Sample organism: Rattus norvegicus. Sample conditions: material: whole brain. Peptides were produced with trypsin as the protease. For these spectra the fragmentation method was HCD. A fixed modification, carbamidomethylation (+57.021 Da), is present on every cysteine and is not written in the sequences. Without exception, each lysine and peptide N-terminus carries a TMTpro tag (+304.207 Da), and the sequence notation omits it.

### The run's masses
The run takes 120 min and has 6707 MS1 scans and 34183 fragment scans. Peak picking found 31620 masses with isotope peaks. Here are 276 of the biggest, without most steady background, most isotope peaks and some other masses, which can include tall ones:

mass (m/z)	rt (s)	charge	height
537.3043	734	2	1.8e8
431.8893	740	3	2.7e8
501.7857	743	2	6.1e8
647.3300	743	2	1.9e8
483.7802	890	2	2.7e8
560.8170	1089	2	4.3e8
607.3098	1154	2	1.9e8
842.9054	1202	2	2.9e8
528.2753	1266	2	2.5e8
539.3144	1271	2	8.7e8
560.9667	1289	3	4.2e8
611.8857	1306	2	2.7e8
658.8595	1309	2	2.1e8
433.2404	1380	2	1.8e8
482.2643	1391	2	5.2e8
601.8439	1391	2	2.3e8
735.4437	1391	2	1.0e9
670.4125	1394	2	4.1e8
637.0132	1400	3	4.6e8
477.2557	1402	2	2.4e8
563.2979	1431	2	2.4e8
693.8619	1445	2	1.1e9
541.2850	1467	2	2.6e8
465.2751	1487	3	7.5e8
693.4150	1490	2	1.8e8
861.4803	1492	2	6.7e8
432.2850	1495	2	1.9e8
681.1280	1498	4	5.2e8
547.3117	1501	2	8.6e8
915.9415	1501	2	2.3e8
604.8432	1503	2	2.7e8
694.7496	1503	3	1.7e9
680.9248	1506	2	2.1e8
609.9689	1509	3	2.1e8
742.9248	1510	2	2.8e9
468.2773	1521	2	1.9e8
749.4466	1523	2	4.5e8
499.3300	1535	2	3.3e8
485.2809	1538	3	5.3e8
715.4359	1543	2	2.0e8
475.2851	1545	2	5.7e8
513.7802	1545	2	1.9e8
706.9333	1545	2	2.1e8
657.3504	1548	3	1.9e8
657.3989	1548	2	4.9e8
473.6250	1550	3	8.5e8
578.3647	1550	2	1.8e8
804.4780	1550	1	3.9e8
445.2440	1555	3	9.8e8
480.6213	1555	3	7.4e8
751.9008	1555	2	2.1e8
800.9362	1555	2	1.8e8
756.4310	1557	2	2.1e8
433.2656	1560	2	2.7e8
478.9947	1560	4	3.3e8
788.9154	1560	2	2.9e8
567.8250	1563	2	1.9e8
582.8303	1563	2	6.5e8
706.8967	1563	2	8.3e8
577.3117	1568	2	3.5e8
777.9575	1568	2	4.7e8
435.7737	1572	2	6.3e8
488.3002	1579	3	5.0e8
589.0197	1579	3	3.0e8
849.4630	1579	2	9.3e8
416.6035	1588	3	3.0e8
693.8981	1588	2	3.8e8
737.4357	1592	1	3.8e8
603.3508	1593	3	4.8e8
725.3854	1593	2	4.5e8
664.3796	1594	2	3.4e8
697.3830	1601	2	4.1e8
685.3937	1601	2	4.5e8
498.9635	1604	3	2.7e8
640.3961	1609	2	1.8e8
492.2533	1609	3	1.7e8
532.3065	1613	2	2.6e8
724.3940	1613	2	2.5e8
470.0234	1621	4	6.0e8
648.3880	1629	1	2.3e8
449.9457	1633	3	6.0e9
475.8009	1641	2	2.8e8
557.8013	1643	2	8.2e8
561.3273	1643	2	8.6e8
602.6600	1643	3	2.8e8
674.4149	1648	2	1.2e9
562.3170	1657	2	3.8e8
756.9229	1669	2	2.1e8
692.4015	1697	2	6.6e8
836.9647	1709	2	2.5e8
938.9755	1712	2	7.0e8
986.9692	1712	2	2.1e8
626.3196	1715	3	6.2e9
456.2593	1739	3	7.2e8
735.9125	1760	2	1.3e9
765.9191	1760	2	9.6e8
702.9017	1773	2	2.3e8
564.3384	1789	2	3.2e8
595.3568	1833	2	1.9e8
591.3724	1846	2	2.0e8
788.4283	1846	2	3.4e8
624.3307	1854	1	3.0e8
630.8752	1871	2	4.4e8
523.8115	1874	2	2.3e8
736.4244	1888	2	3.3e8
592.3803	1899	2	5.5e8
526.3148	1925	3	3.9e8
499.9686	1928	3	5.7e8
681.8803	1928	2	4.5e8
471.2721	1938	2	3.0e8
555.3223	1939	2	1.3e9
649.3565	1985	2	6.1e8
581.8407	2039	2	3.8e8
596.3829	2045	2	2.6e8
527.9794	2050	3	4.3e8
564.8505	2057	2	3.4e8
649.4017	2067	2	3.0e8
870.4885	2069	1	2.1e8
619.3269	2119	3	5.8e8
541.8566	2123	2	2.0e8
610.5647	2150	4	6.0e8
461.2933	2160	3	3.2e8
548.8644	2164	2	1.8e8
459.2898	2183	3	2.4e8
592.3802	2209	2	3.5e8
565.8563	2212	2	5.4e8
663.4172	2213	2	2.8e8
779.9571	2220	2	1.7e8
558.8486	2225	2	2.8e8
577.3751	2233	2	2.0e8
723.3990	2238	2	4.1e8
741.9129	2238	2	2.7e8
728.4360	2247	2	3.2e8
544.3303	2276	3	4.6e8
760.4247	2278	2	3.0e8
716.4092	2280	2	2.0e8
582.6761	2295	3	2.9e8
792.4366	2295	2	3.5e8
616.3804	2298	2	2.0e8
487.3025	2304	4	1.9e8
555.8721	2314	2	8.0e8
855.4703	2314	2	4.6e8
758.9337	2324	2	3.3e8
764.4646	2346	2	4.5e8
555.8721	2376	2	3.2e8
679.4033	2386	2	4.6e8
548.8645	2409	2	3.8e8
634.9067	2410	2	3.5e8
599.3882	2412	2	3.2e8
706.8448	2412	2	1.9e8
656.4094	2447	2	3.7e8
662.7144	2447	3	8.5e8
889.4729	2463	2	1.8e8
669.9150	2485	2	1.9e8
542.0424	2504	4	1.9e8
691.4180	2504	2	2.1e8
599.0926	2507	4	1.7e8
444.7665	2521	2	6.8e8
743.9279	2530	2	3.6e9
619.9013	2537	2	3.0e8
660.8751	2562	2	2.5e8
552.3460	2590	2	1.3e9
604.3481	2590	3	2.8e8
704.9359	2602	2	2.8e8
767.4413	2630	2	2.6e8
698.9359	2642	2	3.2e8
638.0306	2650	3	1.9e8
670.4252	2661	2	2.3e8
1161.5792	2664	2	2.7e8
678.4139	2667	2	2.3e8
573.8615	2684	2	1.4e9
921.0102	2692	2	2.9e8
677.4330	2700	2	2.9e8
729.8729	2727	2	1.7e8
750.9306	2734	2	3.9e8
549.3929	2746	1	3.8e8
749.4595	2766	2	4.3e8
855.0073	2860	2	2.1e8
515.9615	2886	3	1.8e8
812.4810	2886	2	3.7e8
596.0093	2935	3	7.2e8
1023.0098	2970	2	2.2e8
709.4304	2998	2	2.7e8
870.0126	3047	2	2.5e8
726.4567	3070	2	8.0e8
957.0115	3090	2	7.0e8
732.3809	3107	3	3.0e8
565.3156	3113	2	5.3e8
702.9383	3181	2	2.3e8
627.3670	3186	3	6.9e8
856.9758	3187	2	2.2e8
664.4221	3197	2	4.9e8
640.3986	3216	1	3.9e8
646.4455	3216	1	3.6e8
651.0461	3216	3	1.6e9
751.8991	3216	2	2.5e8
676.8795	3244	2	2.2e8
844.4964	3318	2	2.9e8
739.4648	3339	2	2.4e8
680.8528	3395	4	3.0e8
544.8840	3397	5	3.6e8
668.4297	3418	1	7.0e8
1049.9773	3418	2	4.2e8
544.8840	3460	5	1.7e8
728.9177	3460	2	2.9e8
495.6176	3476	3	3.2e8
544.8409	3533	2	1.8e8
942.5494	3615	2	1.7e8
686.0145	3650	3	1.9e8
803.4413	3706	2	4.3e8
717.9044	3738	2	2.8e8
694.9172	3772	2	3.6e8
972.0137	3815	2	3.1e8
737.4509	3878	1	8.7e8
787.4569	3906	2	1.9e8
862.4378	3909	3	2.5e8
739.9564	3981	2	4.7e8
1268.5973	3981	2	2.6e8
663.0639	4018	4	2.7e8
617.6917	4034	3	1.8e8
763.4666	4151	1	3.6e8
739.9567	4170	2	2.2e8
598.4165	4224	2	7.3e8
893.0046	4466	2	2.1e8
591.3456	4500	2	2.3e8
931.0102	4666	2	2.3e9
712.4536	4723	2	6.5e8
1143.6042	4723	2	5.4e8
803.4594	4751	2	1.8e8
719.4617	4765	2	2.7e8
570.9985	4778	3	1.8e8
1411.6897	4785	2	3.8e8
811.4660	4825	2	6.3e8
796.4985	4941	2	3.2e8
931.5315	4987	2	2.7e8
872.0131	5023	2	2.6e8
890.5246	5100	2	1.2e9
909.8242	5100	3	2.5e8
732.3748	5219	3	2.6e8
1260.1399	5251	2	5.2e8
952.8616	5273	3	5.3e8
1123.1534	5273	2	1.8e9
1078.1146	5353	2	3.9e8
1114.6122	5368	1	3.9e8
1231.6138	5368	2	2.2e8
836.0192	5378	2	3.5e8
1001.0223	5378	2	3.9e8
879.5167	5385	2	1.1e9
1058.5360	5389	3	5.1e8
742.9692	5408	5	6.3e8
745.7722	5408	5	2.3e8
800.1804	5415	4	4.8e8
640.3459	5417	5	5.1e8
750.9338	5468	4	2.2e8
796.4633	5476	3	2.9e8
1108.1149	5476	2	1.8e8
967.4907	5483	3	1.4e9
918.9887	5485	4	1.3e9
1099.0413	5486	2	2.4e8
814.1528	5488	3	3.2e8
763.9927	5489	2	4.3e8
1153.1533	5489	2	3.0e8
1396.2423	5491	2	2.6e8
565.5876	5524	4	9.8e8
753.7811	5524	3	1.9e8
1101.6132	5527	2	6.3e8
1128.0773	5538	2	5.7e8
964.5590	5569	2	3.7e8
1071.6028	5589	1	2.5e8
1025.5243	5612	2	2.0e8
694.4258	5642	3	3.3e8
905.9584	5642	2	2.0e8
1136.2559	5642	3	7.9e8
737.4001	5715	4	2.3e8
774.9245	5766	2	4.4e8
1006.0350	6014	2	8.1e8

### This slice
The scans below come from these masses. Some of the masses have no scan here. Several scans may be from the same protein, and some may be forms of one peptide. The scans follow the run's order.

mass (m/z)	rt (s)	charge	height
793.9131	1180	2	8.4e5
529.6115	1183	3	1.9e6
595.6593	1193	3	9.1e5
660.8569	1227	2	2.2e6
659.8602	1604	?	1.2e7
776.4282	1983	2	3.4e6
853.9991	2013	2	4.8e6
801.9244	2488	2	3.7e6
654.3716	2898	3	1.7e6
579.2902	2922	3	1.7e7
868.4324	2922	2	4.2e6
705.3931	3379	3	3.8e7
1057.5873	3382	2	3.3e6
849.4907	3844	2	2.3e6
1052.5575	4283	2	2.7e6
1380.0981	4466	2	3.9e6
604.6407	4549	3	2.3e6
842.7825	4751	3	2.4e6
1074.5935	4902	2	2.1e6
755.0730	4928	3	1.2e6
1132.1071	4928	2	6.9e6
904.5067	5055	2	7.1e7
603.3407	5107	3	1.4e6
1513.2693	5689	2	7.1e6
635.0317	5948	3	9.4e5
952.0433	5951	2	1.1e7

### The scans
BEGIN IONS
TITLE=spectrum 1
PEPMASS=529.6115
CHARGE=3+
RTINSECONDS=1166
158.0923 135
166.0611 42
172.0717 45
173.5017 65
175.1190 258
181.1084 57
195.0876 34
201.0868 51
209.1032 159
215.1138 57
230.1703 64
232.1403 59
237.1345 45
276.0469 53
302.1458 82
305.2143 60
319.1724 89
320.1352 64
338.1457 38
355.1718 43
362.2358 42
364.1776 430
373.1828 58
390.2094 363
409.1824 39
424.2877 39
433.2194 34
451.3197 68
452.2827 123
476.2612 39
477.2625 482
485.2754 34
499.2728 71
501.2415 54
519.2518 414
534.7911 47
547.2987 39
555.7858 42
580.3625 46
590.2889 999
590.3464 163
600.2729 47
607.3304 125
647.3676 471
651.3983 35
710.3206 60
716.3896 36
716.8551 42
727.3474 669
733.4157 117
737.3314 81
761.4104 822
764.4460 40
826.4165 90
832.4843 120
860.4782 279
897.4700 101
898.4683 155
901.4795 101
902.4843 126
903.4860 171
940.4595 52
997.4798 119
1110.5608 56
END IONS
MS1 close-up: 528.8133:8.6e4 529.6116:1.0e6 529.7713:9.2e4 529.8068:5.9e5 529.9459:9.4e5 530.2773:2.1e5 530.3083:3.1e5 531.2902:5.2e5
Ranking: {"GDLGNVHAEASGR": 0.99}
Labelled peaks: y1-NH3 (158.0923), internal GN (172.0717), y1 (175.1190), internal HA-CO (181.1084), internal AE (201.0868), internal HA (209.1032), y2-NH3 (215.1138), y2 (232.1403), internal VH (237.1345), y3-NH3 (302.1458), whole tag (305.2143), y3 (319.1724), internal HAE-H2O (320.1352), internal HAE (338.1457), y7-H2O++ (355.1718), b1 (362.2358), y7++ (364.1776), y4-NH3 (373.1828), y4 (390.2094), internal HAEA (409.1824), b2 (477.2625), b7++ (499.2728), y5-H2O (501.2415), y5 (519.2518), b8++ (534.7911), y11++ (555.7858), y6 (590.2889), b3 (590.3464), b4 (647.3676), y7-NH3 (710.3206), y7 (727.3474), a5 (733.4157), b5 (761.4104), y8 (826.4165), a6 (832.4843), b6 (860.4782), y9 (940.4595), y10 (997.4798), y11 (1110.5608)

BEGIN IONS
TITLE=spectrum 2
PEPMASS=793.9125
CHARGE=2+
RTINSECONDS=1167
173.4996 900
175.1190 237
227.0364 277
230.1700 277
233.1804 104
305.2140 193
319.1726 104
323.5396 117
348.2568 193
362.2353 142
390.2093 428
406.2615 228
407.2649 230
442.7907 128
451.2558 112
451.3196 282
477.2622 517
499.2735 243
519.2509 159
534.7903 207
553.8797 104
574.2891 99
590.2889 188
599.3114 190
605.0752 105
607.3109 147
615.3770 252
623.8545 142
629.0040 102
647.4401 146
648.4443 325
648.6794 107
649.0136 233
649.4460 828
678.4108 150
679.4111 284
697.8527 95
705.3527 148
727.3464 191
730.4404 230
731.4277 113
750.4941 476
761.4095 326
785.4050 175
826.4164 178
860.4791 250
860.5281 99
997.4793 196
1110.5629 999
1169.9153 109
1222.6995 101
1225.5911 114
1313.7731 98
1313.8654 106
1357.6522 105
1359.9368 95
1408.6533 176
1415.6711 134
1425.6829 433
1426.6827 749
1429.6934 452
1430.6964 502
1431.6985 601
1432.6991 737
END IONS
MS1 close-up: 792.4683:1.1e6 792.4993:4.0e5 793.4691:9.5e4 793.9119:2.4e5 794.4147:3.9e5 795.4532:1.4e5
Same neutral mass as scan 1, at another charge and at about the same time. The peaks in common include scan 1's y3, y4, y5, y6, y7, y8, y10 and y11.
Ranking: {"GDLGNVHAEASGR": 0.99}
Labelled peaks: y1 (175.1190), whole tag (305.2140), y3 (319.1726), b1 (362.2353), y4 (390.2093), b2 (477.2622), b7++ (499.2735), y5 (519.2509), b8++ (534.7903), y6 (590.2889), b9++ (599.3114), b12-H2O++ (697.8527), y7 (727.3464), b5 (761.4095), precursor-NH3++ (785.4050), y8 (826.4164), b6 (860.4791), y10 (997.4793), y11 (1110.5629), y12 (1225.5911)

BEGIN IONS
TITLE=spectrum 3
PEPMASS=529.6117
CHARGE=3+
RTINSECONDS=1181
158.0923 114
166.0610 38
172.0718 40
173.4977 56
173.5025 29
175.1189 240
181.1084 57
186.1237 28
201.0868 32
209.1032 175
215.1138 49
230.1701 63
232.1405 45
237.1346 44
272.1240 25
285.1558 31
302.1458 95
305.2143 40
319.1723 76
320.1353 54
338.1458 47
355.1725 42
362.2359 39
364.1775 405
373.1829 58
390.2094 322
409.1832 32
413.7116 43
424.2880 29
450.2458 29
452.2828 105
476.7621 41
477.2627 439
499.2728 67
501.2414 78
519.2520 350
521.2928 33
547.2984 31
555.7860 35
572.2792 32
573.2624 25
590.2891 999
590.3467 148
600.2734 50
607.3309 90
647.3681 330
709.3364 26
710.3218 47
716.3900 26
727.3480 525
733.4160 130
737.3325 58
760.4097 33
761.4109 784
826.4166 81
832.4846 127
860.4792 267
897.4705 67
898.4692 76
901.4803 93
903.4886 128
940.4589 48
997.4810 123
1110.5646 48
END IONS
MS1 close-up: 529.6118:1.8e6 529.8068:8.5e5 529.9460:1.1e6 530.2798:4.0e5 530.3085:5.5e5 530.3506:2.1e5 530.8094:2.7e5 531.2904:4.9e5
Same precursor as scan 1 and at about the same time. The peaks in common include scan 1's y6, y7, y7++, y8, y9, y10, y11 and y11++.
Ranking: {"GDLGNVHAEASGR": 0.99}
Labelled peaks: y1-NH3 (158.0923), internal GN (172.0718), y1 (175.1189), internal HA-CO (181.1084), internal AE (201.0868), internal HA (209.1032), y2-NH3 (215.1138), y2 (232.1405), internal VH (237.1346), internal AEA (272.1240), internal LGN (285.1558), y3-NH3 (302.1458), whole tag (305.2143), y3 (319.1723), internal HAE-H2O (320.1353), internal HAE (338.1458), y7-H2O++ (355.1725), b1 (362.2359), y7++ (364.1775), y4-NH3 (373.1829), y4 (390.2094), internal HAEA (409.1832), y8++ (413.7116), b2 (477.2627), b7++ (499.2728), y5-H2O (501.2414), y5 (519.2520), y11++ (555.7860), y6-H2O (572.2792), y6-NH3 (573.2624), y6 (590.2891), b3 (590.3467), b4 (647.3681), y7-H2O (709.3364), y7-NH3 (710.3218), y7 (727.3480), a5 (733.4160), b5 (761.4109), y8 (826.4166), a6 (832.4846), b6 (860.4792), y9 (940.4589), y10 (997.4810), y11 (1110.5646)

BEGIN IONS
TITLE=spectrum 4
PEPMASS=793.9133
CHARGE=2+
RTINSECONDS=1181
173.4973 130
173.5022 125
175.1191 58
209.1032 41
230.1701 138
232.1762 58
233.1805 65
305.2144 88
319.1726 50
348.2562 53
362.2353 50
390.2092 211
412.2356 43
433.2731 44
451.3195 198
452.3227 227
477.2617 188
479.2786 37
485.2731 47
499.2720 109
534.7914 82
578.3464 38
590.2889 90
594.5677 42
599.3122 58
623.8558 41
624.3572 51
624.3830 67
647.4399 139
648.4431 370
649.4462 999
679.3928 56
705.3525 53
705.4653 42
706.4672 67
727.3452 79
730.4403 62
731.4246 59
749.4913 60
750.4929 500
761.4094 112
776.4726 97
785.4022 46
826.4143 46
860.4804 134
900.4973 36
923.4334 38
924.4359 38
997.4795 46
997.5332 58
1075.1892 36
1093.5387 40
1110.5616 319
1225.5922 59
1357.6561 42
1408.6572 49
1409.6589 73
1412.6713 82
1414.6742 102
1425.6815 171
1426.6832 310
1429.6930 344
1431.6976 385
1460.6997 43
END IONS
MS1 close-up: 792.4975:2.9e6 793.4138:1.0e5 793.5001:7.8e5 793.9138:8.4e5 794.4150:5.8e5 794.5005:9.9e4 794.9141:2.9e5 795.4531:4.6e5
Same neutral mass as scan 1, in a different charge state and at about the same time. Recurring here: scan 1's y1, y3, y4, y6, y7, y8, y10 and y11.
Ranking: {"GDLGNVHAEASGR": 0.99}
Labelled peaks: y1 (175.1191), whole tag (305.2144), y3 (319.1726), b1 (362.2353), y4 (390.2092), b2 (477.2617), b7++ (499.2720), b8++ (534.7914), y6 (590.2889), b9++ (599.3122), y7 (727.3452), b5 (761.4094), precursor-NH3++ (785.4022), y8 (826.4143), b6 (860.4804), y9-NH3 (923.4334), y9-NH3 M+1 (924.4359), y10 (997.4795), b7 (997.5332), y11-NH3 (1093.5387), y11 (1110.5616), y12 (1225.5922)

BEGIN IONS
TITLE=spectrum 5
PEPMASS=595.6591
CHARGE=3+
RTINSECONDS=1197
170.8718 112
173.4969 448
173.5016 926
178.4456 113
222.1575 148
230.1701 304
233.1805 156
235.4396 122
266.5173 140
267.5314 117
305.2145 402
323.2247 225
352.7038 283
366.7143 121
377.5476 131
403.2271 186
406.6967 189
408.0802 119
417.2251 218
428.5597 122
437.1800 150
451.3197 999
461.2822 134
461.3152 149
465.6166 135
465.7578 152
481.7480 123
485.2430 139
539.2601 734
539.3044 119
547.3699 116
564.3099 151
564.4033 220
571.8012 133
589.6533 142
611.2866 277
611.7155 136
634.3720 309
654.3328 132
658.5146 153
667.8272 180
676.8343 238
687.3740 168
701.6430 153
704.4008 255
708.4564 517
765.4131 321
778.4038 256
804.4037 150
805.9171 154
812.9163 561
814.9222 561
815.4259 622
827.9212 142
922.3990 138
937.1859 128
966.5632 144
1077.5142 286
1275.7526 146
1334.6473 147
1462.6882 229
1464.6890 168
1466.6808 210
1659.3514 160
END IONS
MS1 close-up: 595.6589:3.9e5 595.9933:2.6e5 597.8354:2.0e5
Ranking: {"RQDEEDGSLK": 0.99}
Labelled peaks: whole tag (305.2145), b3++ (352.7038), b4++ (417.2251), y1 (451.3197), b1 (461.3152), b5++ (481.7480), b6++ (539.2601), y2 (564.4033), precursor-H2O+++ (589.6533), b8++ (611.2866), b9++ (667.8272), b3-NH3 (687.3740), b3 (704.4008), y4 (708.4564), b4-H2O (815.4259), b6 (1077.5142), b9 (1334.6473)

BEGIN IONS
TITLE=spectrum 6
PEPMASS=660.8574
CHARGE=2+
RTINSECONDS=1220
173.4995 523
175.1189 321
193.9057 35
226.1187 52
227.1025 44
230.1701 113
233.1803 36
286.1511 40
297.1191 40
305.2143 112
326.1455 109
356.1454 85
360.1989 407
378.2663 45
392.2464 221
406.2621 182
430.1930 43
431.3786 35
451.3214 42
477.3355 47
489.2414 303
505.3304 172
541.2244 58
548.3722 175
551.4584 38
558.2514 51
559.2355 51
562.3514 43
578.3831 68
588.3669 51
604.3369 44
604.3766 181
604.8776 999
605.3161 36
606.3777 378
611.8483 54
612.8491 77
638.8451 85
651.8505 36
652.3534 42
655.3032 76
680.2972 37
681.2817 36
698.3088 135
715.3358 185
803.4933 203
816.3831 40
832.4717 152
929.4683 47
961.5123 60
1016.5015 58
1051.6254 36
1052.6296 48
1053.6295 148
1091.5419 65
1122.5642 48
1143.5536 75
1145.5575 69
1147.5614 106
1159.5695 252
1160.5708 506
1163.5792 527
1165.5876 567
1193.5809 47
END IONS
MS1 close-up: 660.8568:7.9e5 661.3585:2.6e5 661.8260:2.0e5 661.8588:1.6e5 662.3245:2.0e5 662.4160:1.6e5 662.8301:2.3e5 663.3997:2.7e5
Ranking: {"SLTPEEGQR": 0.99}
Labelled peaks: y1 (175.1189), y2-NH3 (286.1511), whole tag (305.2143), internal PEE (356.1454), y3 (360.1989), b1 (392.2464), a2 (477.3355), y4 (489.2414), b2 (505.3304), internal PEEGQ (541.2244), a3 (578.3831), b3-H2O (588.3669), b3 (606.3777), precursor-H2O++ (651.8505), precursor-H2O++ M+1 (652.3534), y6-NH3 (698.3088), y6 (715.3358), y7 (816.3831), b5 (832.4717), y8 (929.4683), b6 (961.5123)

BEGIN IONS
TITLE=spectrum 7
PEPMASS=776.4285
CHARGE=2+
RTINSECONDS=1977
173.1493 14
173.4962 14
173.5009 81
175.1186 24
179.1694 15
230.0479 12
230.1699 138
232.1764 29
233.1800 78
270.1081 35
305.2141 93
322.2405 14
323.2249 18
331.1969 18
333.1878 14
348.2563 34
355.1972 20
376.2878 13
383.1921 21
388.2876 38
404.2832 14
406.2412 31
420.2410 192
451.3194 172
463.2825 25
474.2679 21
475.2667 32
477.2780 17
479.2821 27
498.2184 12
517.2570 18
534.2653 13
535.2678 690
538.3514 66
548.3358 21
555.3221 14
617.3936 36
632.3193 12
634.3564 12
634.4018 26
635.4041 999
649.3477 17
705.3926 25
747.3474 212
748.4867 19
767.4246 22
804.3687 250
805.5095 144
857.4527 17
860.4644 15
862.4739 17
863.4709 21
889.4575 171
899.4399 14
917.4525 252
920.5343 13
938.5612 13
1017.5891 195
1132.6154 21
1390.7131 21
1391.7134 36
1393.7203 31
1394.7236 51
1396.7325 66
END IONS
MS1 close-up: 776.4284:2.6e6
Ranking: {"DDPDGIPSK": 0.99}
Labelled peaks: internal PDG (270.1081), whole tag (305.2141), internal GIPS (355.1972), internal PDGI (383.1921), b1 (420.2410), y1 (451.3194), b2-H2O (517.2570), b2 (535.2678), y2 (538.3514), y3-H2O (617.3936), b3 (632.3193), y3 (635.4041), b4 (747.3474), y4 (748.4867), precursor-H2O++ (767.4246), b5 (804.3687), y5 (805.5095), a6 (889.4575), b6-H2O (899.4399), b6 (917.4525), y6 (920.5343), y7 (1017.5891), y8 (1132.6154)

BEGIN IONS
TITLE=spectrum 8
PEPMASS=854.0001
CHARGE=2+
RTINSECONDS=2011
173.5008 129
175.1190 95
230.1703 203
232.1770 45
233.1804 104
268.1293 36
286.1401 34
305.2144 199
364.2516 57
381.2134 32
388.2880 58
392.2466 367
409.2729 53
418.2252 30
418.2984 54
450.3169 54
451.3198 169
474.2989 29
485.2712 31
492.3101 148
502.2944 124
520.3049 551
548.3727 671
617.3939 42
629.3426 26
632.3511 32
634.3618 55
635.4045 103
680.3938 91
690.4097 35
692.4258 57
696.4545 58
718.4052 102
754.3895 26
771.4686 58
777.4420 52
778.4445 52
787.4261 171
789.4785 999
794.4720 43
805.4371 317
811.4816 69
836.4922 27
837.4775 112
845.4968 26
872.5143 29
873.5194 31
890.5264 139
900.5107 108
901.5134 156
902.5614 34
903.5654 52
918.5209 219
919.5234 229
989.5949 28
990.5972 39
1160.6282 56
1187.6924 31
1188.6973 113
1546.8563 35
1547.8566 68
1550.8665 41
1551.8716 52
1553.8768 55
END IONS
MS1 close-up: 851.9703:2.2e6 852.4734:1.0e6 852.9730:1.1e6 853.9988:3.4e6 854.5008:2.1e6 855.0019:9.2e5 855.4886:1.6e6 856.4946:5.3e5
Ranking: {"SQPTSIPGSPK": 0.99}
Labelled peaks: internal PTS-H2O (268.1293), internal PTS (286.1401), whole tag (305.2144), a1 (364.2516), b1 (392.2466), y1 (451.3198), a2 (492.3101), b2-H2O (502.2944), b2 (520.3049), y2 (548.3727), y3-H2O (617.3939), y3 (635.4045), a4 (690.4097), y4 (692.4258), b4 (718.4052), y5-H2O (771.4686), a5 (777.4420), a5 M+1 (778.4445), b5-H2O (787.4261), y5 (789.4785), b5 (805.4371), a6 (890.5264), b6-H2O (900.5107), y6 (902.5614), b6 (918.5209), b6 M+1 (919.5234), y7 (989.5949), y9 (1187.6924)

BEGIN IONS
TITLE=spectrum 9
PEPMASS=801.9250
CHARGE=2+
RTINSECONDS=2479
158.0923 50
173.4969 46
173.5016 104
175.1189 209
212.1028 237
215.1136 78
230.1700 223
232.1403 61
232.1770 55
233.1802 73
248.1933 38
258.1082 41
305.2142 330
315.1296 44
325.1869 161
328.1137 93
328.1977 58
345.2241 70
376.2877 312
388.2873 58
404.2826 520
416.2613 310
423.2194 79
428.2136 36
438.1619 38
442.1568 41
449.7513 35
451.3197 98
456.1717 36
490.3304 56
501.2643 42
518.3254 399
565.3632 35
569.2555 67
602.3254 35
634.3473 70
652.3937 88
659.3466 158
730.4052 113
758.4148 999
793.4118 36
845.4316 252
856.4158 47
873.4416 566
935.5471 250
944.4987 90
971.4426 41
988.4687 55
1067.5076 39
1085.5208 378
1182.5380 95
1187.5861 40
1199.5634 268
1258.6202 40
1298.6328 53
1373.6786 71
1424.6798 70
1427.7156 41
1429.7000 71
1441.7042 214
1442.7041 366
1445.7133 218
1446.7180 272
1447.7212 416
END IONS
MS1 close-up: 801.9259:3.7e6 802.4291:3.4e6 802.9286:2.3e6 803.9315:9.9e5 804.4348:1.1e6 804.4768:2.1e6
Ranking: {"VNPDDVGGEALGR": 0.99}
Labelled peaks: y1-NH3 (158.0923), y1 (175.1189), internal NP (212.1028), y2-NH3 (215.1136), y2 (232.1403), internal GEA (258.1082), whole tag (305.2142), internal GGEA (315.1296), internal PDD (328.1137), y3-NH3 (328.1977), y3 (345.2241), a1 (376.2877), b1 (404.2826), y4 (416.2613), internal NPDD (442.1568), a2 (490.3304), b2 (518.3254), y6 (602.3254), y7 (659.3466), b4 (730.4052), y8 (758.4148), precursor-NH3++ (793.4118), b5 (845.4316), y9-NH3 (856.4158), y9 (873.4416), b6 (944.4987), y10-NH3 (971.4426), y10 (988.4687), y11-H2O (1067.5076), y11 (1085.5208), y12-NH3 (1182.5380), b9 (1187.5861), y12 (1199.5634), b10 (1258.6202)

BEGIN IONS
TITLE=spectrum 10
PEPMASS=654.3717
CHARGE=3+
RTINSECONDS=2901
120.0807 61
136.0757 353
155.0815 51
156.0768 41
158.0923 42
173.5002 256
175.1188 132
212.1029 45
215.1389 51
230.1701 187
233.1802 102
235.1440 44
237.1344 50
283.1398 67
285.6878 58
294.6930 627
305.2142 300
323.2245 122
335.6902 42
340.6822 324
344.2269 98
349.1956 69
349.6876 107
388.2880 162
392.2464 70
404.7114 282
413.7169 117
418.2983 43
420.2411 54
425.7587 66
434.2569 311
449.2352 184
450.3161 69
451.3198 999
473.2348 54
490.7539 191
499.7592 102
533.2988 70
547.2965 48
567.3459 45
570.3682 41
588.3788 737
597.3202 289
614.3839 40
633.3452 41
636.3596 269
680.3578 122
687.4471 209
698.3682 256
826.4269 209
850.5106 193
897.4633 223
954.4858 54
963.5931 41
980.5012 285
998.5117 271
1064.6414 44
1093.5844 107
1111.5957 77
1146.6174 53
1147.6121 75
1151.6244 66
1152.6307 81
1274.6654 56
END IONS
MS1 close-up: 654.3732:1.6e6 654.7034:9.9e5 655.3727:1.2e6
Ranking: {"EYTQATIYVHK": 0.99}
Labelled peaks: imm(Y) (136.0757), internal TI (215.1389), internal VH (237.1344), y2++ (294.6930), whole tag (305.2142), y3++ (344.2269), y4++ (425.7587), b1 (434.2569), y1 (451.3198), y2-H2O (570.3682), y2 (588.3788), b2 (597.3202), b3-H2O (680.3578), y3 (687.4471), b3 (698.3682), b4 (826.4269), y4 (850.5106), b5 (897.4633), y5 (963.5931), b6-H2O (980.5012), b6 (998.5117), y6 (1064.6414), b7-H2O (1093.5844), b7 (1111.5957), b8 (1274.6654)

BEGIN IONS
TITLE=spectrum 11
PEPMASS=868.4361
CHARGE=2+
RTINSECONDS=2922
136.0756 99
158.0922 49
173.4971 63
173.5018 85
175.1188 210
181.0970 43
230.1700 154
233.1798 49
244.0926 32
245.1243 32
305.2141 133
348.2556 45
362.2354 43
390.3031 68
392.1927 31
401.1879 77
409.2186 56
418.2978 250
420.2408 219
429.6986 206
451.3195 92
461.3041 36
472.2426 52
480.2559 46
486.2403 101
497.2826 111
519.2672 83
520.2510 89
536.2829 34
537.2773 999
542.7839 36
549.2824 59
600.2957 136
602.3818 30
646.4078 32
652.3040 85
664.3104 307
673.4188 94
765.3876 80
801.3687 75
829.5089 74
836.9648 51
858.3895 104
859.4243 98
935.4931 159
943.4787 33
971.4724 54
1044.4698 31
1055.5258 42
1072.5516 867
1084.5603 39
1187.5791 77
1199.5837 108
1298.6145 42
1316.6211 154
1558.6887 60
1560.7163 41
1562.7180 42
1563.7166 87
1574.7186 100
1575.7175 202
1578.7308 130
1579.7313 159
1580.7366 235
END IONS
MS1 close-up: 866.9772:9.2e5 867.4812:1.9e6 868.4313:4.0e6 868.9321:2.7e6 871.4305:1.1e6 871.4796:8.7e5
Ranking: {"DEDHGILDQFSR": 0.90}
Labelled peaks: y1-NH3 (158.0922), y1 (175.1188), internal DQ (244.0926), y2-NH3 (245.1243), whole tag (305.2141), y3-NH3 (392.1927), y3 (409.2186), b1 (420.2408), b6++ (486.2403), y4-H2O (519.2672), y4-NH3 (520.2510), y4 (537.2773), b7++ (542.7839), b2 (549.2824), b8++ (600.2957), y5 (652.3040), b3 (664.3104), y6 (765.3876), b4 (801.3687), b5 (858.3895), precursor-H2O++ (859.4243), y8 (935.4931), a6 (943.4787), b6 (971.4724), y9-NH3 (1055.5258), y9 (1072.5516), b7 (1084.5603), y10 (1187.5791), b8 (1199.5837), y11-H2O (1298.6145), y11 (1316.6211)

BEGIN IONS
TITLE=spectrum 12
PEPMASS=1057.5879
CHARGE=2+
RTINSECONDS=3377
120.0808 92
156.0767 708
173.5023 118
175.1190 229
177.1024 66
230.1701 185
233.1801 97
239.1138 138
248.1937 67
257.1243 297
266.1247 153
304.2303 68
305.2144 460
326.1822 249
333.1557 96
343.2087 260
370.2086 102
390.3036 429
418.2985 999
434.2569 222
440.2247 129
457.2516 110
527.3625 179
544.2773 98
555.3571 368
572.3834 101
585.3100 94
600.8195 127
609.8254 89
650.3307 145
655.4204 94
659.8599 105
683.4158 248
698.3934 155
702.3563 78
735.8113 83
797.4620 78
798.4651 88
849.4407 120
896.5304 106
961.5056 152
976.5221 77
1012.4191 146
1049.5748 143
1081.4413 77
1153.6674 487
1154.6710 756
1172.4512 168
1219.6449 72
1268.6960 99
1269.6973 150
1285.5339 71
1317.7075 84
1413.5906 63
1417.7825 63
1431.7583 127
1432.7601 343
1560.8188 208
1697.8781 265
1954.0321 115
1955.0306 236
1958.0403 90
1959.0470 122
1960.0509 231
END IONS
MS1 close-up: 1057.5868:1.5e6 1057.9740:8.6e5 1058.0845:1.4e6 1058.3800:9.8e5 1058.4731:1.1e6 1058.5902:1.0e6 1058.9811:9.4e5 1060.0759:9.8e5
Ranking: {"LHQYDGSIVVIQNPAR": 0.99}
Labelled peaks: y1 (175.1190), internal HQ (266.1247), whole tag (305.2144), y3-NH3 (326.1822), y3 (343.2087), a1 (390.3036), b1 (418.2985), y4-NH3 (440.2247), y4 (457.2516), a2 (527.3625), b2 (555.3571), y5 (585.3100), b8-H2O++ (600.8195), b8++ (609.8254), a3 (655.4204), b3 (683.4158), y6 (698.3934), y7 (797.4620), y8 (896.5304), b5 (961.5056), y11 (1153.6674), y12 (1268.6960), y12 M+1 (1269.6973), b9 (1317.7075), y13 (1431.7583)

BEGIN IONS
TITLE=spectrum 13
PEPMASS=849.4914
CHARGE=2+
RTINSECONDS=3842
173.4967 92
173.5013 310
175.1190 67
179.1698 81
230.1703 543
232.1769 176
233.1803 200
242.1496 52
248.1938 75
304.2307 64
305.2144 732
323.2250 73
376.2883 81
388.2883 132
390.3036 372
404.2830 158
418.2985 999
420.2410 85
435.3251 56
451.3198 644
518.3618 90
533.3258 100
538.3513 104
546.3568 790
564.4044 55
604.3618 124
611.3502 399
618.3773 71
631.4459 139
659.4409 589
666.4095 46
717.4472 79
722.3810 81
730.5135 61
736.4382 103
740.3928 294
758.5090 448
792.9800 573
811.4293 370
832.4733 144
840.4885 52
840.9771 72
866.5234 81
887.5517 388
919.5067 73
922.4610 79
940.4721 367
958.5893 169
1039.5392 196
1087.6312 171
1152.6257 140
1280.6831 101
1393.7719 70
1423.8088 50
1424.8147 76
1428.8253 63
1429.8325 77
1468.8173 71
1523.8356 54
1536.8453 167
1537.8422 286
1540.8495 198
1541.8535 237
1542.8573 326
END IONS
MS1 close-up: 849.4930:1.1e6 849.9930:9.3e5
Ranking: {"LQLVEAECK": 0.99}
Labelled peaks: internal QL (242.1496), whole tag (305.2144), a1 (390.3036), b1 (418.2985), y1 (451.3198), a2 (518.3618), b2 (546.3568), y2 (611.3502), a3 (631.4459), b3 (659.4409), y3-H2O (722.3810), a4 (730.5135), y3 (740.3928), b4 (758.5090), y4 (811.4293), precursor-H2O++ (840.4885), precursor-NH3++ (840.9771), b5 (887.5517), y5-H2O (922.4610), y5 (940.4721), b6 (958.5893), y6 (1039.5392), b7 (1087.6312), y7 (1152.6257), y8 (1280.6831)

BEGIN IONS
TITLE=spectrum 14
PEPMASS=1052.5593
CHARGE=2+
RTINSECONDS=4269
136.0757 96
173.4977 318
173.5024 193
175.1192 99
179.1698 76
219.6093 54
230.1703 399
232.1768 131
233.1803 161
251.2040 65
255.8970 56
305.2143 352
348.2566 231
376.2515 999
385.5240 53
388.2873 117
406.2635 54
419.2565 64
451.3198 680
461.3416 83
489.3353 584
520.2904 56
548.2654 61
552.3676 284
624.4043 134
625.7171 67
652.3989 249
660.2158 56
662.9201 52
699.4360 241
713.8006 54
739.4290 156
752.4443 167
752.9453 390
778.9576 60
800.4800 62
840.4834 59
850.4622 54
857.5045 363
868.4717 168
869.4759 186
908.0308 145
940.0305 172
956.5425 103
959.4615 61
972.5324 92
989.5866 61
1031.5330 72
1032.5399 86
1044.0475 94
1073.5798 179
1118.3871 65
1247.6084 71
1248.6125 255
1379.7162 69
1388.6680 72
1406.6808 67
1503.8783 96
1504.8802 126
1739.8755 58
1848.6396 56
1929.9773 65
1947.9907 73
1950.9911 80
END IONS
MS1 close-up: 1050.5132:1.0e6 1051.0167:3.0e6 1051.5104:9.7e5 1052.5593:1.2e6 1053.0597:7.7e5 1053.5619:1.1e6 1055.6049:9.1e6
Ranking: {"ALYSEYTDGTFTK": 0.99}
Labelled peaks: imm(Y) (136.0757), whole tag (305.2143), a1 (348.2566), b1 (376.2515), y1 (451.3198), a2 (461.3416), b2 (489.3353), y2 (552.3676), a3 (624.4043), b3 (652.3989), y3 (699.4360), b4 (739.4290), y4 (800.4800), y5-NH3 (840.4834), b5-H2O (850.4622), y5 (857.5045), b5 (868.4717), b5 M+1 (869.4759), y6 (972.5324), b6 (1031.5330), b6 M+1 (1032.5399), precursor-NH3++ (1044.0475), y7 (1073.5798), b8 (1247.6084)

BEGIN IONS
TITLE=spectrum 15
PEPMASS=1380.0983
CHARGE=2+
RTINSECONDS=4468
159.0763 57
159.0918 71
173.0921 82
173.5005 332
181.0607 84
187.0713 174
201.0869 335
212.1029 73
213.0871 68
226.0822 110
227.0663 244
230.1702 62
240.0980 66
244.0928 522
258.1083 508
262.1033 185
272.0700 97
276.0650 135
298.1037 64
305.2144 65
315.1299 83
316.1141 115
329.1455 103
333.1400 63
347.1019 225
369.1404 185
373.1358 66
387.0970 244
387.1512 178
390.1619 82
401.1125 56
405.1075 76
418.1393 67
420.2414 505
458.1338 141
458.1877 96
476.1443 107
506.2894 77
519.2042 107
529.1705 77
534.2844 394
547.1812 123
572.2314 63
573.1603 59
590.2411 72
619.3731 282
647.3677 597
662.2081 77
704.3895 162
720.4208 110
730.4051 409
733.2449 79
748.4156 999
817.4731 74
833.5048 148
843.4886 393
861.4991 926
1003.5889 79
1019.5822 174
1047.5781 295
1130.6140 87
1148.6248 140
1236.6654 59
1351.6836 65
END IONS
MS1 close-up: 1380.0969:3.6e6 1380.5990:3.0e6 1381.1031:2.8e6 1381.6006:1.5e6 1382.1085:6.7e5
Ranking: {"DNLTLWTSDSAGEECDAAEGAEN": 0.99}
Labelled peaks: internal SA (159.0763), imm(W) (159.0918), internal AE-CO (173.0921), internal GE (187.0713), internal AE (201.0869), internal AGE-H2O (240.0980), y2-H2O (244.0928), internal AGE (258.1083), y2 (262.1033), internal CD (276.0650), whole tag (305.2144), y3-H2O (315.1299), y3-NH3 (316.1141), internal AAEG (329.1455), y3 (333.1400), internal CDA (347.1019), y4-NH3 (373.1358), internal ECD-H2O (387.0970), internal AGEE (387.1512), y4 (390.1619), internal ECD (405.1075), internal CDAA (418.1393), b1 (420.2414), internal GEEC (476.1443), a2 (506.2894), y5 (519.2042), b2 (534.2844), y6-H2O (572.2314), y6 (590.2411), a3 (619.3731), b3 (647.3677), a4 (720.4208), b4-H2O (730.4051), b4 (748.4156), a5 (833.5048), b5-H2O (843.4886), b5 (861.4991), a6 (1019.5822), b6 (1047.5781), b7-H2O (1130.6140), b7 (1148.6248)

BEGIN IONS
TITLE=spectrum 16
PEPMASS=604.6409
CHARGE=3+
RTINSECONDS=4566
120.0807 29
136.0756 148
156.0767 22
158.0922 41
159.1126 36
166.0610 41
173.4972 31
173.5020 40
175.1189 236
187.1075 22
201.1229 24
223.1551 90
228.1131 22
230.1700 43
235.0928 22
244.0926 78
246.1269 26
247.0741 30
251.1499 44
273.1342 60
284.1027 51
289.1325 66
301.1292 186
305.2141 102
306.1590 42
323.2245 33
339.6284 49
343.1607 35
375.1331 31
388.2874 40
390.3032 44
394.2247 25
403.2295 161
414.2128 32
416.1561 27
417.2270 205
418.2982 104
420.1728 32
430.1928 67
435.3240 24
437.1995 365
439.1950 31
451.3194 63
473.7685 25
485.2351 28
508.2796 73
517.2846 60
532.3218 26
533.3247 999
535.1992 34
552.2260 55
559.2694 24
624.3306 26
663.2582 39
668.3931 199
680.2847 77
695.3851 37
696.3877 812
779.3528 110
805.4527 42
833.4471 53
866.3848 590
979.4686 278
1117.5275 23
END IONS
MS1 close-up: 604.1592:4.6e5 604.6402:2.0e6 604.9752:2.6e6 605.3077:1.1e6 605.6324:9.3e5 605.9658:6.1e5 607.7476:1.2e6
Ranking: {"LDYHISVQDMMR": 0.99}
Labelled peaks: imm(Y) (136.0756), y1-NH3 (158.0922), internal SV-CO (159.1126), y1 (175.1189), internal SV (187.1075), internal IS (201.1229), internal HI-CO (223.1551), internal QD (244.0926), internal DM (247.0741), internal HI (251.1499), internal YH-CO (273.1342), y2-NH3 (289.1325), internal YH (301.1292), whole tag (305.2141), y2 (306.1590), internal VQD (343.1607), internal QDM (375.1331), a1 (390.3032), internal YHI (414.2128), internal DYH (416.1561), b4++ (417.2270), b1 (418.2982), y3-NH3 (420.1728), internal SVQD (430.1928), y3 (437.1995), b5++ (473.7685), b6-H2O++ (508.2796), b6++ (517.2846), b2 (533.3247), y4-NH3 (535.1992), y4 (552.2260), y5-NH3 (663.2582), a3 (668.3931), y5 (680.2847), b3 (696.3877), y6 (779.3528), a4 (805.4527), b4 (833.4471), y7 (866.3848), y8 (979.4686)

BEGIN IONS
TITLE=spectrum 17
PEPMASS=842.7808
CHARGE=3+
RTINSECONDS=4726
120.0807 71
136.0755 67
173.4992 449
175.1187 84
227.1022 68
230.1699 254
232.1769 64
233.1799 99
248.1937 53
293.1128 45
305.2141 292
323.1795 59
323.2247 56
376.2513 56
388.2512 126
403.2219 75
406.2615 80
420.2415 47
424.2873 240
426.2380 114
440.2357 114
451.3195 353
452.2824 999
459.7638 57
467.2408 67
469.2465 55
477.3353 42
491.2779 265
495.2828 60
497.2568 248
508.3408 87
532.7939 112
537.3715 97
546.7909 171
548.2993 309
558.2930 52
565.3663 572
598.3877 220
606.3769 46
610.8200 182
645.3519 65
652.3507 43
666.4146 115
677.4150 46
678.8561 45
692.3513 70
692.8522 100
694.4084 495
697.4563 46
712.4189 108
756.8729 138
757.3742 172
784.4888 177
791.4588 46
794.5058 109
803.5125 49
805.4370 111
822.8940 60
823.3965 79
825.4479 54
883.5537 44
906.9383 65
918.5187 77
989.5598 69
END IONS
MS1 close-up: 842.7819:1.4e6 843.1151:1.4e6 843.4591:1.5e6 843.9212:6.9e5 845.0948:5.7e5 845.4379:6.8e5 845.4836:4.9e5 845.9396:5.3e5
Ranking: {"ADGPPHGGVQYEMVSVFK": 0.99}
Labelled peaks: imm(F) (120.0807), imm(Y) (136.0755), whole tag (305.2141), b1 (376.2513), b6++ (440.2357), y1 (451.3195), b2 (491.2779), b8++ (497.2568), b9++ (546.7909), b3 (548.2993), y2 (598.3877), b10++ (610.8200), b4 (645.3519), b11++ (692.3513), b11++ M+1 (692.8522), y3 (697.4563), b12++ (756.8729), b12++ M+1 (757.3742), y4 (784.4888), y5 (883.5537), b15-NH3++ (906.9383)

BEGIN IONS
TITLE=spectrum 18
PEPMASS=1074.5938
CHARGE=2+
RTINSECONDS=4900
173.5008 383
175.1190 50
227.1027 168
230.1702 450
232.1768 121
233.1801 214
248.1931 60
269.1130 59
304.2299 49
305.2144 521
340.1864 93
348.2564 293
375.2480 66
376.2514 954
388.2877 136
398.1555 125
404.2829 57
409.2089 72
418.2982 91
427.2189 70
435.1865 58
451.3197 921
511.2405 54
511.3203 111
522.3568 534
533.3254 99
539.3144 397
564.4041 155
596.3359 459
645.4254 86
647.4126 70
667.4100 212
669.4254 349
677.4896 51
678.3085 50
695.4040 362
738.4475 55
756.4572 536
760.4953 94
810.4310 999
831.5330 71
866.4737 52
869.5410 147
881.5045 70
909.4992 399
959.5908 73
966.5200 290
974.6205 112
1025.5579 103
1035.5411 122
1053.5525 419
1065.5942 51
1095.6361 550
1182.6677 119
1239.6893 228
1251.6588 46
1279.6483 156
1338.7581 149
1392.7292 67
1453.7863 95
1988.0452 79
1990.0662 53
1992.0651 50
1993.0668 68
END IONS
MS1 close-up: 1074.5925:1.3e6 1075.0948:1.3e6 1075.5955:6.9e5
Ranking: {"AYGVDVGSPEISFAK": 0.99}
Labelled peaks: internal PE (227.1027), whole tag (305.2144), internal PEI (340.1864), a1 (348.2564), b1 (376.2514), internal SPEI (427.2189), internal YGVD (435.1865), y1 (451.3197), a2 (511.3203), y2 (522.3568), b2 (539.3144), b3 (596.3359), a4 (667.4100), y3 (669.4254), b4 (695.4040), y4-H2O (738.4475), y4 (756.4572), b5 (810.4310), y5 (869.5410), a6 (881.5045), b6 (909.4992), b7 (966.5200), a8 (1025.5579), b8-H2O (1035.5411), b8 (1053.5525), precursor-H2O++ (1065.5942), y7 (1095.6361), y8 (1182.6677), y9 (1239.6893), a10 (1251.6588), b10 (1279.6483), y10 (1338.7581), b11 (1392.7292), y11 (1453.7863)

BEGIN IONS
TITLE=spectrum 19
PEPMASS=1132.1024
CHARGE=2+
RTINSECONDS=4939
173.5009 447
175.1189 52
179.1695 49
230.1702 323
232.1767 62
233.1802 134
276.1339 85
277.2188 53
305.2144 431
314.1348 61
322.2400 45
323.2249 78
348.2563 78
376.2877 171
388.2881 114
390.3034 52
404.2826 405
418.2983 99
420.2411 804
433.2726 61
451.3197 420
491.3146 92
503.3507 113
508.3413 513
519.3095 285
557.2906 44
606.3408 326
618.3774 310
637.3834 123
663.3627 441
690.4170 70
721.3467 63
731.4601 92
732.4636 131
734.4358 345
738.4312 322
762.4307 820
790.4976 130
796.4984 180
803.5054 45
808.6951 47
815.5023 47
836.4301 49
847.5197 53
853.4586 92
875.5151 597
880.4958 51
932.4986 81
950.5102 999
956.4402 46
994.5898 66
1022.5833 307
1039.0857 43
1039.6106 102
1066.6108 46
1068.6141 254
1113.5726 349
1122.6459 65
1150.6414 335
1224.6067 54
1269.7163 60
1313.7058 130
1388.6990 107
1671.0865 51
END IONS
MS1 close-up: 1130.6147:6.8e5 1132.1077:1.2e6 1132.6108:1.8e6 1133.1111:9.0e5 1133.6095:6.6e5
Ranking: {"DVSGVLFQYPDTEGK": 0.99}
Labelled peaks: internal FQ (276.1339), whole tag (305.2144), internal PDT (314.1348), b1 (420.2411), y1 (451.3197), a2 (491.3146), y2 (508.3413), b2 (519.3095), y7++ (557.2906), b3 (606.3408), y3 (637.3834), b4 (663.3627), a5 (734.4358), y4 (738.4312), b5 (762.4307), y5-NH3 (836.4301), a6 (847.5197), y5 (853.4586), b6 (875.5151), y6-H2O (932.4986), y6 (950.5102), a7 (994.5898), b7 (1022.5833), y7 (1113.5726), a8 (1122.6459), b8 (1150.6414), y8-NH3 (1224.6067), b9 (1313.7058), y9 (1388.6990)

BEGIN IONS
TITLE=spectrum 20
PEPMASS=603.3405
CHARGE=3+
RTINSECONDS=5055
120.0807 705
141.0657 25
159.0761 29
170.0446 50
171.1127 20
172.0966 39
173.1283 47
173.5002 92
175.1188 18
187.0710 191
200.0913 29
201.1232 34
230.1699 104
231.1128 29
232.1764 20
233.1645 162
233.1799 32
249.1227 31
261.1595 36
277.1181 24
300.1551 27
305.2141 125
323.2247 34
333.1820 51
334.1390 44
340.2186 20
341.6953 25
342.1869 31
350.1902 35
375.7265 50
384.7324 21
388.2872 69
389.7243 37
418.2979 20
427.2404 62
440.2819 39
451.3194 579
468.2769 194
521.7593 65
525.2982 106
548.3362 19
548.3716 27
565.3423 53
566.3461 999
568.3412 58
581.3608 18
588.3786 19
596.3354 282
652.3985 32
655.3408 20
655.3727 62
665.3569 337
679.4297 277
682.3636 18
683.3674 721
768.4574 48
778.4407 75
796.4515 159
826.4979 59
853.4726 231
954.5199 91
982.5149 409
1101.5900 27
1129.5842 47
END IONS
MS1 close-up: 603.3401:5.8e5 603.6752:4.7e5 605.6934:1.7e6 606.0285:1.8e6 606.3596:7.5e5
Ranking: {"YGASIGEFIDK": 0.99}
Labelled peaks: imm(F) (120.0807), internal AS-H2O (141.0657), internal AS (159.0761), internal IG (171.1127), internal SI-CO (173.1283), internal GE (187.0710), internal SI (201.1232), internal FI-CO (233.1645), internal EF-CO (249.1227), internal FI (261.1595), internal EF (277.1181), internal IGE (300.1551), whole tag (305.2141), internal GEF (334.1390), y3++ (340.2186), a1 (440.2819), y1 (451.3194), b1 (468.2769), b2 (525.2982), y2-H2O (548.3362), y2 (566.3461), a3 (568.3412), b3 (596.3354), a4 (655.3727), b4-H2O (665.3569), y3 (679.4297), b4 (683.3674), a5 (768.4574), b5-H2O (778.4407), b5 (796.4515), y4 (826.4979), b6 (853.4726), a7 (954.5199), b7 (982.5149), a8 (1101.5900), b8 (1129.5842)

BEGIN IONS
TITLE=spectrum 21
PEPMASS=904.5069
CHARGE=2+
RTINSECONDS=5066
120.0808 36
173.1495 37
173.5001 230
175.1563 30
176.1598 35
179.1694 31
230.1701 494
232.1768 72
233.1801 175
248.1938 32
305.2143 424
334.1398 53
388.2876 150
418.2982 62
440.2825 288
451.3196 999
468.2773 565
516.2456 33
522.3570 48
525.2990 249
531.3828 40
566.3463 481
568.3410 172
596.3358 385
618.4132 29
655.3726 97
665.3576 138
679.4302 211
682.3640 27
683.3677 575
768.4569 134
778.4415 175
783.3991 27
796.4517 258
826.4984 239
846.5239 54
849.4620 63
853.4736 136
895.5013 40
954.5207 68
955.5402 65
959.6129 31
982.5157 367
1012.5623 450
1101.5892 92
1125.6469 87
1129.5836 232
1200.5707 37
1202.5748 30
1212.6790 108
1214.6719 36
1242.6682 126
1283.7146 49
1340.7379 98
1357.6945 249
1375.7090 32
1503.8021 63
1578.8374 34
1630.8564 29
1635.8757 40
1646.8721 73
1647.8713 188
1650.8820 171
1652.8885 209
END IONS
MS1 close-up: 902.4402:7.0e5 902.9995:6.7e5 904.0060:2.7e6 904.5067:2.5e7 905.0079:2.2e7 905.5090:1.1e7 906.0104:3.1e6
Same neutral mass as scan 20, in a different charge state and at about the same time. The peaks in common include that scan's b5, b6, b7, b8, y1, y2, y3 and y4.
Ranking: {"YGASIGEFIDK": 0.99}
Labelled peaks: imm(F) (120.0808), whole tag (305.2143), internal GEF (334.1398), a1 (440.2825), y1 (451.3196), b1 (468.2773), b2 (525.2990), y2 (566.3463), a3 (568.3410), b3 (596.3358), a4 (655.3726), b4-H2O (665.3576), y3 (679.4302), b4 (683.3677), a5 (768.4569), b5-H2O (778.4415), b5 (796.4517), y4 (826.4984), b6 (853.4736), precursor-H2O++ (895.5013), a7 (954.5207), y5 (955.5402), b7 (982.5157), y6 (1012.5623), a8 (1101.5892), y7 (1125.6469), b8 (1129.5836), y8 (1212.6790), a9 (1214.6719), b9 (1242.6682), y9 (1283.7146), y10 (1340.7379), b10 (1357.6945)

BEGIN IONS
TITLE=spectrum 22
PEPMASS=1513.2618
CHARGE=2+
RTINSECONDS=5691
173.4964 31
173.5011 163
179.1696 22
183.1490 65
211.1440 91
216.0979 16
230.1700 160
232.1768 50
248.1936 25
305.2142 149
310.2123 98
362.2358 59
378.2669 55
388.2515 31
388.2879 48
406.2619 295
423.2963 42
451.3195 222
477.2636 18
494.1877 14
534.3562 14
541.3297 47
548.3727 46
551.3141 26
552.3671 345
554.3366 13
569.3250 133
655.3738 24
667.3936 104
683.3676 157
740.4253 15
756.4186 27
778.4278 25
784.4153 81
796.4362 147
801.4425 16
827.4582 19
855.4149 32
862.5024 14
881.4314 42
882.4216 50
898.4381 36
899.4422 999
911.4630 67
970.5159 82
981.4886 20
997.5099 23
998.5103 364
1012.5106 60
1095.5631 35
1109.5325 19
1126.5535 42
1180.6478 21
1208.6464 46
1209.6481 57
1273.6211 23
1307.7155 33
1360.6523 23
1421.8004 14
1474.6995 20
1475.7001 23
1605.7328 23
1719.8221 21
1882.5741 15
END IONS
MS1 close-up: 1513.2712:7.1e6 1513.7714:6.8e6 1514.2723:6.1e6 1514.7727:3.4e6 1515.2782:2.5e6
Ranking: {"TYNTDVPLVLMNSFNTDEDTK": 0.99}
Labelled peaks: internal PL-CO (183.1490), internal PL (211.1440), internal NT (216.0979), whole tag (305.2142), internal VPL (310.2123), a1 (378.2669), b1 (406.2619), internal PLVL (423.2963), y1 (451.3195), internal YNTD (494.1877), y2-H2O (534.3562), a2 (541.3297), b2-H2O (551.3141), y2 (552.3671), internal PLVLM (554.3366), b2 (569.3250), a3 (655.3738), y3 (667.3936), b3 (683.3676), a4 (756.4186), y4-H2O (778.4278), b4 (784.4153), y4 (796.4362), b5-H2O (881.4314), b5-NH3 (882.4216), b5 (899.4422), y5 (911.4630), a6 (970.5159), b6-NH3 (981.4886), b6 (998.5103), y6 (1012.5106), b7 (1095.5631), y7-NH3 (1109.5325), y7 (1126.5535), a8 (1180.6478), b8 (1208.6464), b8 M+1 (1209.6481), y8 (1273.6211), b9 (1307.7155), y9 (1360.6523), y10 (1474.6995), y10 M+1 (1475.7001), y11 (1605.7328)

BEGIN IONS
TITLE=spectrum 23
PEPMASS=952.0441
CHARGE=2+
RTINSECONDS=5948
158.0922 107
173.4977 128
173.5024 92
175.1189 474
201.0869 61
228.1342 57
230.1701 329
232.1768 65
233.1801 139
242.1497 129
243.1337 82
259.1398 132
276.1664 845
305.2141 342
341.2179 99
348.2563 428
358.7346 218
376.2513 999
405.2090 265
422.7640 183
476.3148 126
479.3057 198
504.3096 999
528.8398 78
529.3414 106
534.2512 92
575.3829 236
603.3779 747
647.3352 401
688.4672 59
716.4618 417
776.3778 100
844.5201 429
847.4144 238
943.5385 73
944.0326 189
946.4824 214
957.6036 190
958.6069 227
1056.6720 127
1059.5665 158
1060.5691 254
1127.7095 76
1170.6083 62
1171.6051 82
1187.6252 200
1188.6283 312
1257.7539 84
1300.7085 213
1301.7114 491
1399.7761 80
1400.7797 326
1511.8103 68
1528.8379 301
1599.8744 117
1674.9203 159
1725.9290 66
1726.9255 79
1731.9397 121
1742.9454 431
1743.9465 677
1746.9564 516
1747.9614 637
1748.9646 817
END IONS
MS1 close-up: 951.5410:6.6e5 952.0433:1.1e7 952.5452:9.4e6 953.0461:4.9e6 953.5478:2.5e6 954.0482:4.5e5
Ranking: {"AQVLQLVAELEETR": 0.99}
Labelled peaks: y1-NH3 (158.0922), y1 (175.1189), internal AE (201.0869), internal QV (228.1342), internal LQ (242.1497), internal EL (243.1337), y2-NH3 (259.1398), y2 (276.1664), whole tag (305.2141), internal QVL (341.2179), a1 (348.2563), b1 (376.2513), y3 (405.2090), a2 (476.3148), b2 (504.3096), y4 (534.2512), a3 (575.3829), b3 (603.3779), y5 (647.3352), a4 (688.4672), b4 (716.4618), y6 (776.3778), b5 (844.5201), y7 (847.4144), precursor-NH3++ (943.5385), y8 (946.4824), b6 (957.6036), b6 M+1 (958.6069), b7 (1056.6720), y9 (1059.5665), b8 (1127.7095), y10-NH3 (1170.6083), y10-NH3 M+1 (1171.6051), y10 (1187.6252), y11 (1300.7085), y12 (1399.7761)

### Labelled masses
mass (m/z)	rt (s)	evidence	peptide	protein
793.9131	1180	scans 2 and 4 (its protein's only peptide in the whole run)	GDLGNVHAEASGR	Ccs (rests on one peptide)
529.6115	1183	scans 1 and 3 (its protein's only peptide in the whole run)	GDLGNVHAEASGR	Ccs (rests on one peptide)
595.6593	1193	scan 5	RQDEEDGSLK	Fryl
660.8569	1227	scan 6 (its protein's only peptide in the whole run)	SLTPEEGQR	Stat2 (rests on one peptide)
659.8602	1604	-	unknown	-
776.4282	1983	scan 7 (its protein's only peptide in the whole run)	DDPDGIPSK	Zmiz1 (rests on one peptide)
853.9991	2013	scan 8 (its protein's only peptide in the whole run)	SQPTSIPGSPK	Phldb1 (rests on one peptide)
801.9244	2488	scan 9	VNPDDVGGEALGR	Hbb (or a close relative)
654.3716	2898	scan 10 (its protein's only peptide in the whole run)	EYTQATIYVHK	Usp48 (rests on one peptide)
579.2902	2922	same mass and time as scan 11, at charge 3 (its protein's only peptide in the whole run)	DEDHGILDQFSR	Pakap (rests on one peptide)
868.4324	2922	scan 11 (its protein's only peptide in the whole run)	DEDHGILDQFSR	Pakap (rests on one peptide)
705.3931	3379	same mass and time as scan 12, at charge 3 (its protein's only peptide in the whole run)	LHQYDGSIVVIQNPAR	Cadm4 (rests on one peptide)
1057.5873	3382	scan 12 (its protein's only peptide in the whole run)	LHQYDGSIVVIQNPAR	Cadm4 (rests on one peptide)
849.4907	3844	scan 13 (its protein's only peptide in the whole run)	LQLVEAECK	Rabgap1 (rests on one peptide)
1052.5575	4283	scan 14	ALYSEYTDGTFTK	Cp
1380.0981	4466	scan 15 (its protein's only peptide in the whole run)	DNLTLWTSDSAGEECDAAEGAEN	Ywhaq (rests on one peptide)
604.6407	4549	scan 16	LDYHISVQDMMR	Atp5pb
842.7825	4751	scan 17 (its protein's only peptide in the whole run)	ADGPPHGGVQYEMVSVFK	Plxna2 (rests on one peptide)
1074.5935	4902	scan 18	AYGVDVGSPEISFAK	Fryl
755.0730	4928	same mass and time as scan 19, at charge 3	DVSGVLFQYPDTEGK	Gldc
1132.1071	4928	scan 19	DVSGVLFQYPDTEGK	Gldc
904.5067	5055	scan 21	YGASIGEFIDK	Atp5pb
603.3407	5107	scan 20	YGASIGEFIDK	Atp5pb
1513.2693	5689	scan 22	TYNTDVPLVLMNSFNTDEDTK	Ugp2
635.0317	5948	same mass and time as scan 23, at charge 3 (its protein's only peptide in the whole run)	AQVLQLVAELEETR	Ccdc136 (rests on one peptide)
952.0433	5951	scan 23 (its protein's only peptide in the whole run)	AQVLQLVAELEETR	Ccdc136 (rests on one peptide)

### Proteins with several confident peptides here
- Scans 5 and 18: 2 peptides of FRY like transcription coactivator (Fryl, D3ZQY4). These scans cover residues 1442-1451 and 2377-2391 of its 3118 residues.
- Scans 16, 20 and 21: 2 peptides of ATP synthase peripheral stalk subunit b, mitochondrial (Atp5pb, P19511). These scans cover residues 116-126 and 197-208 of its 256 residues.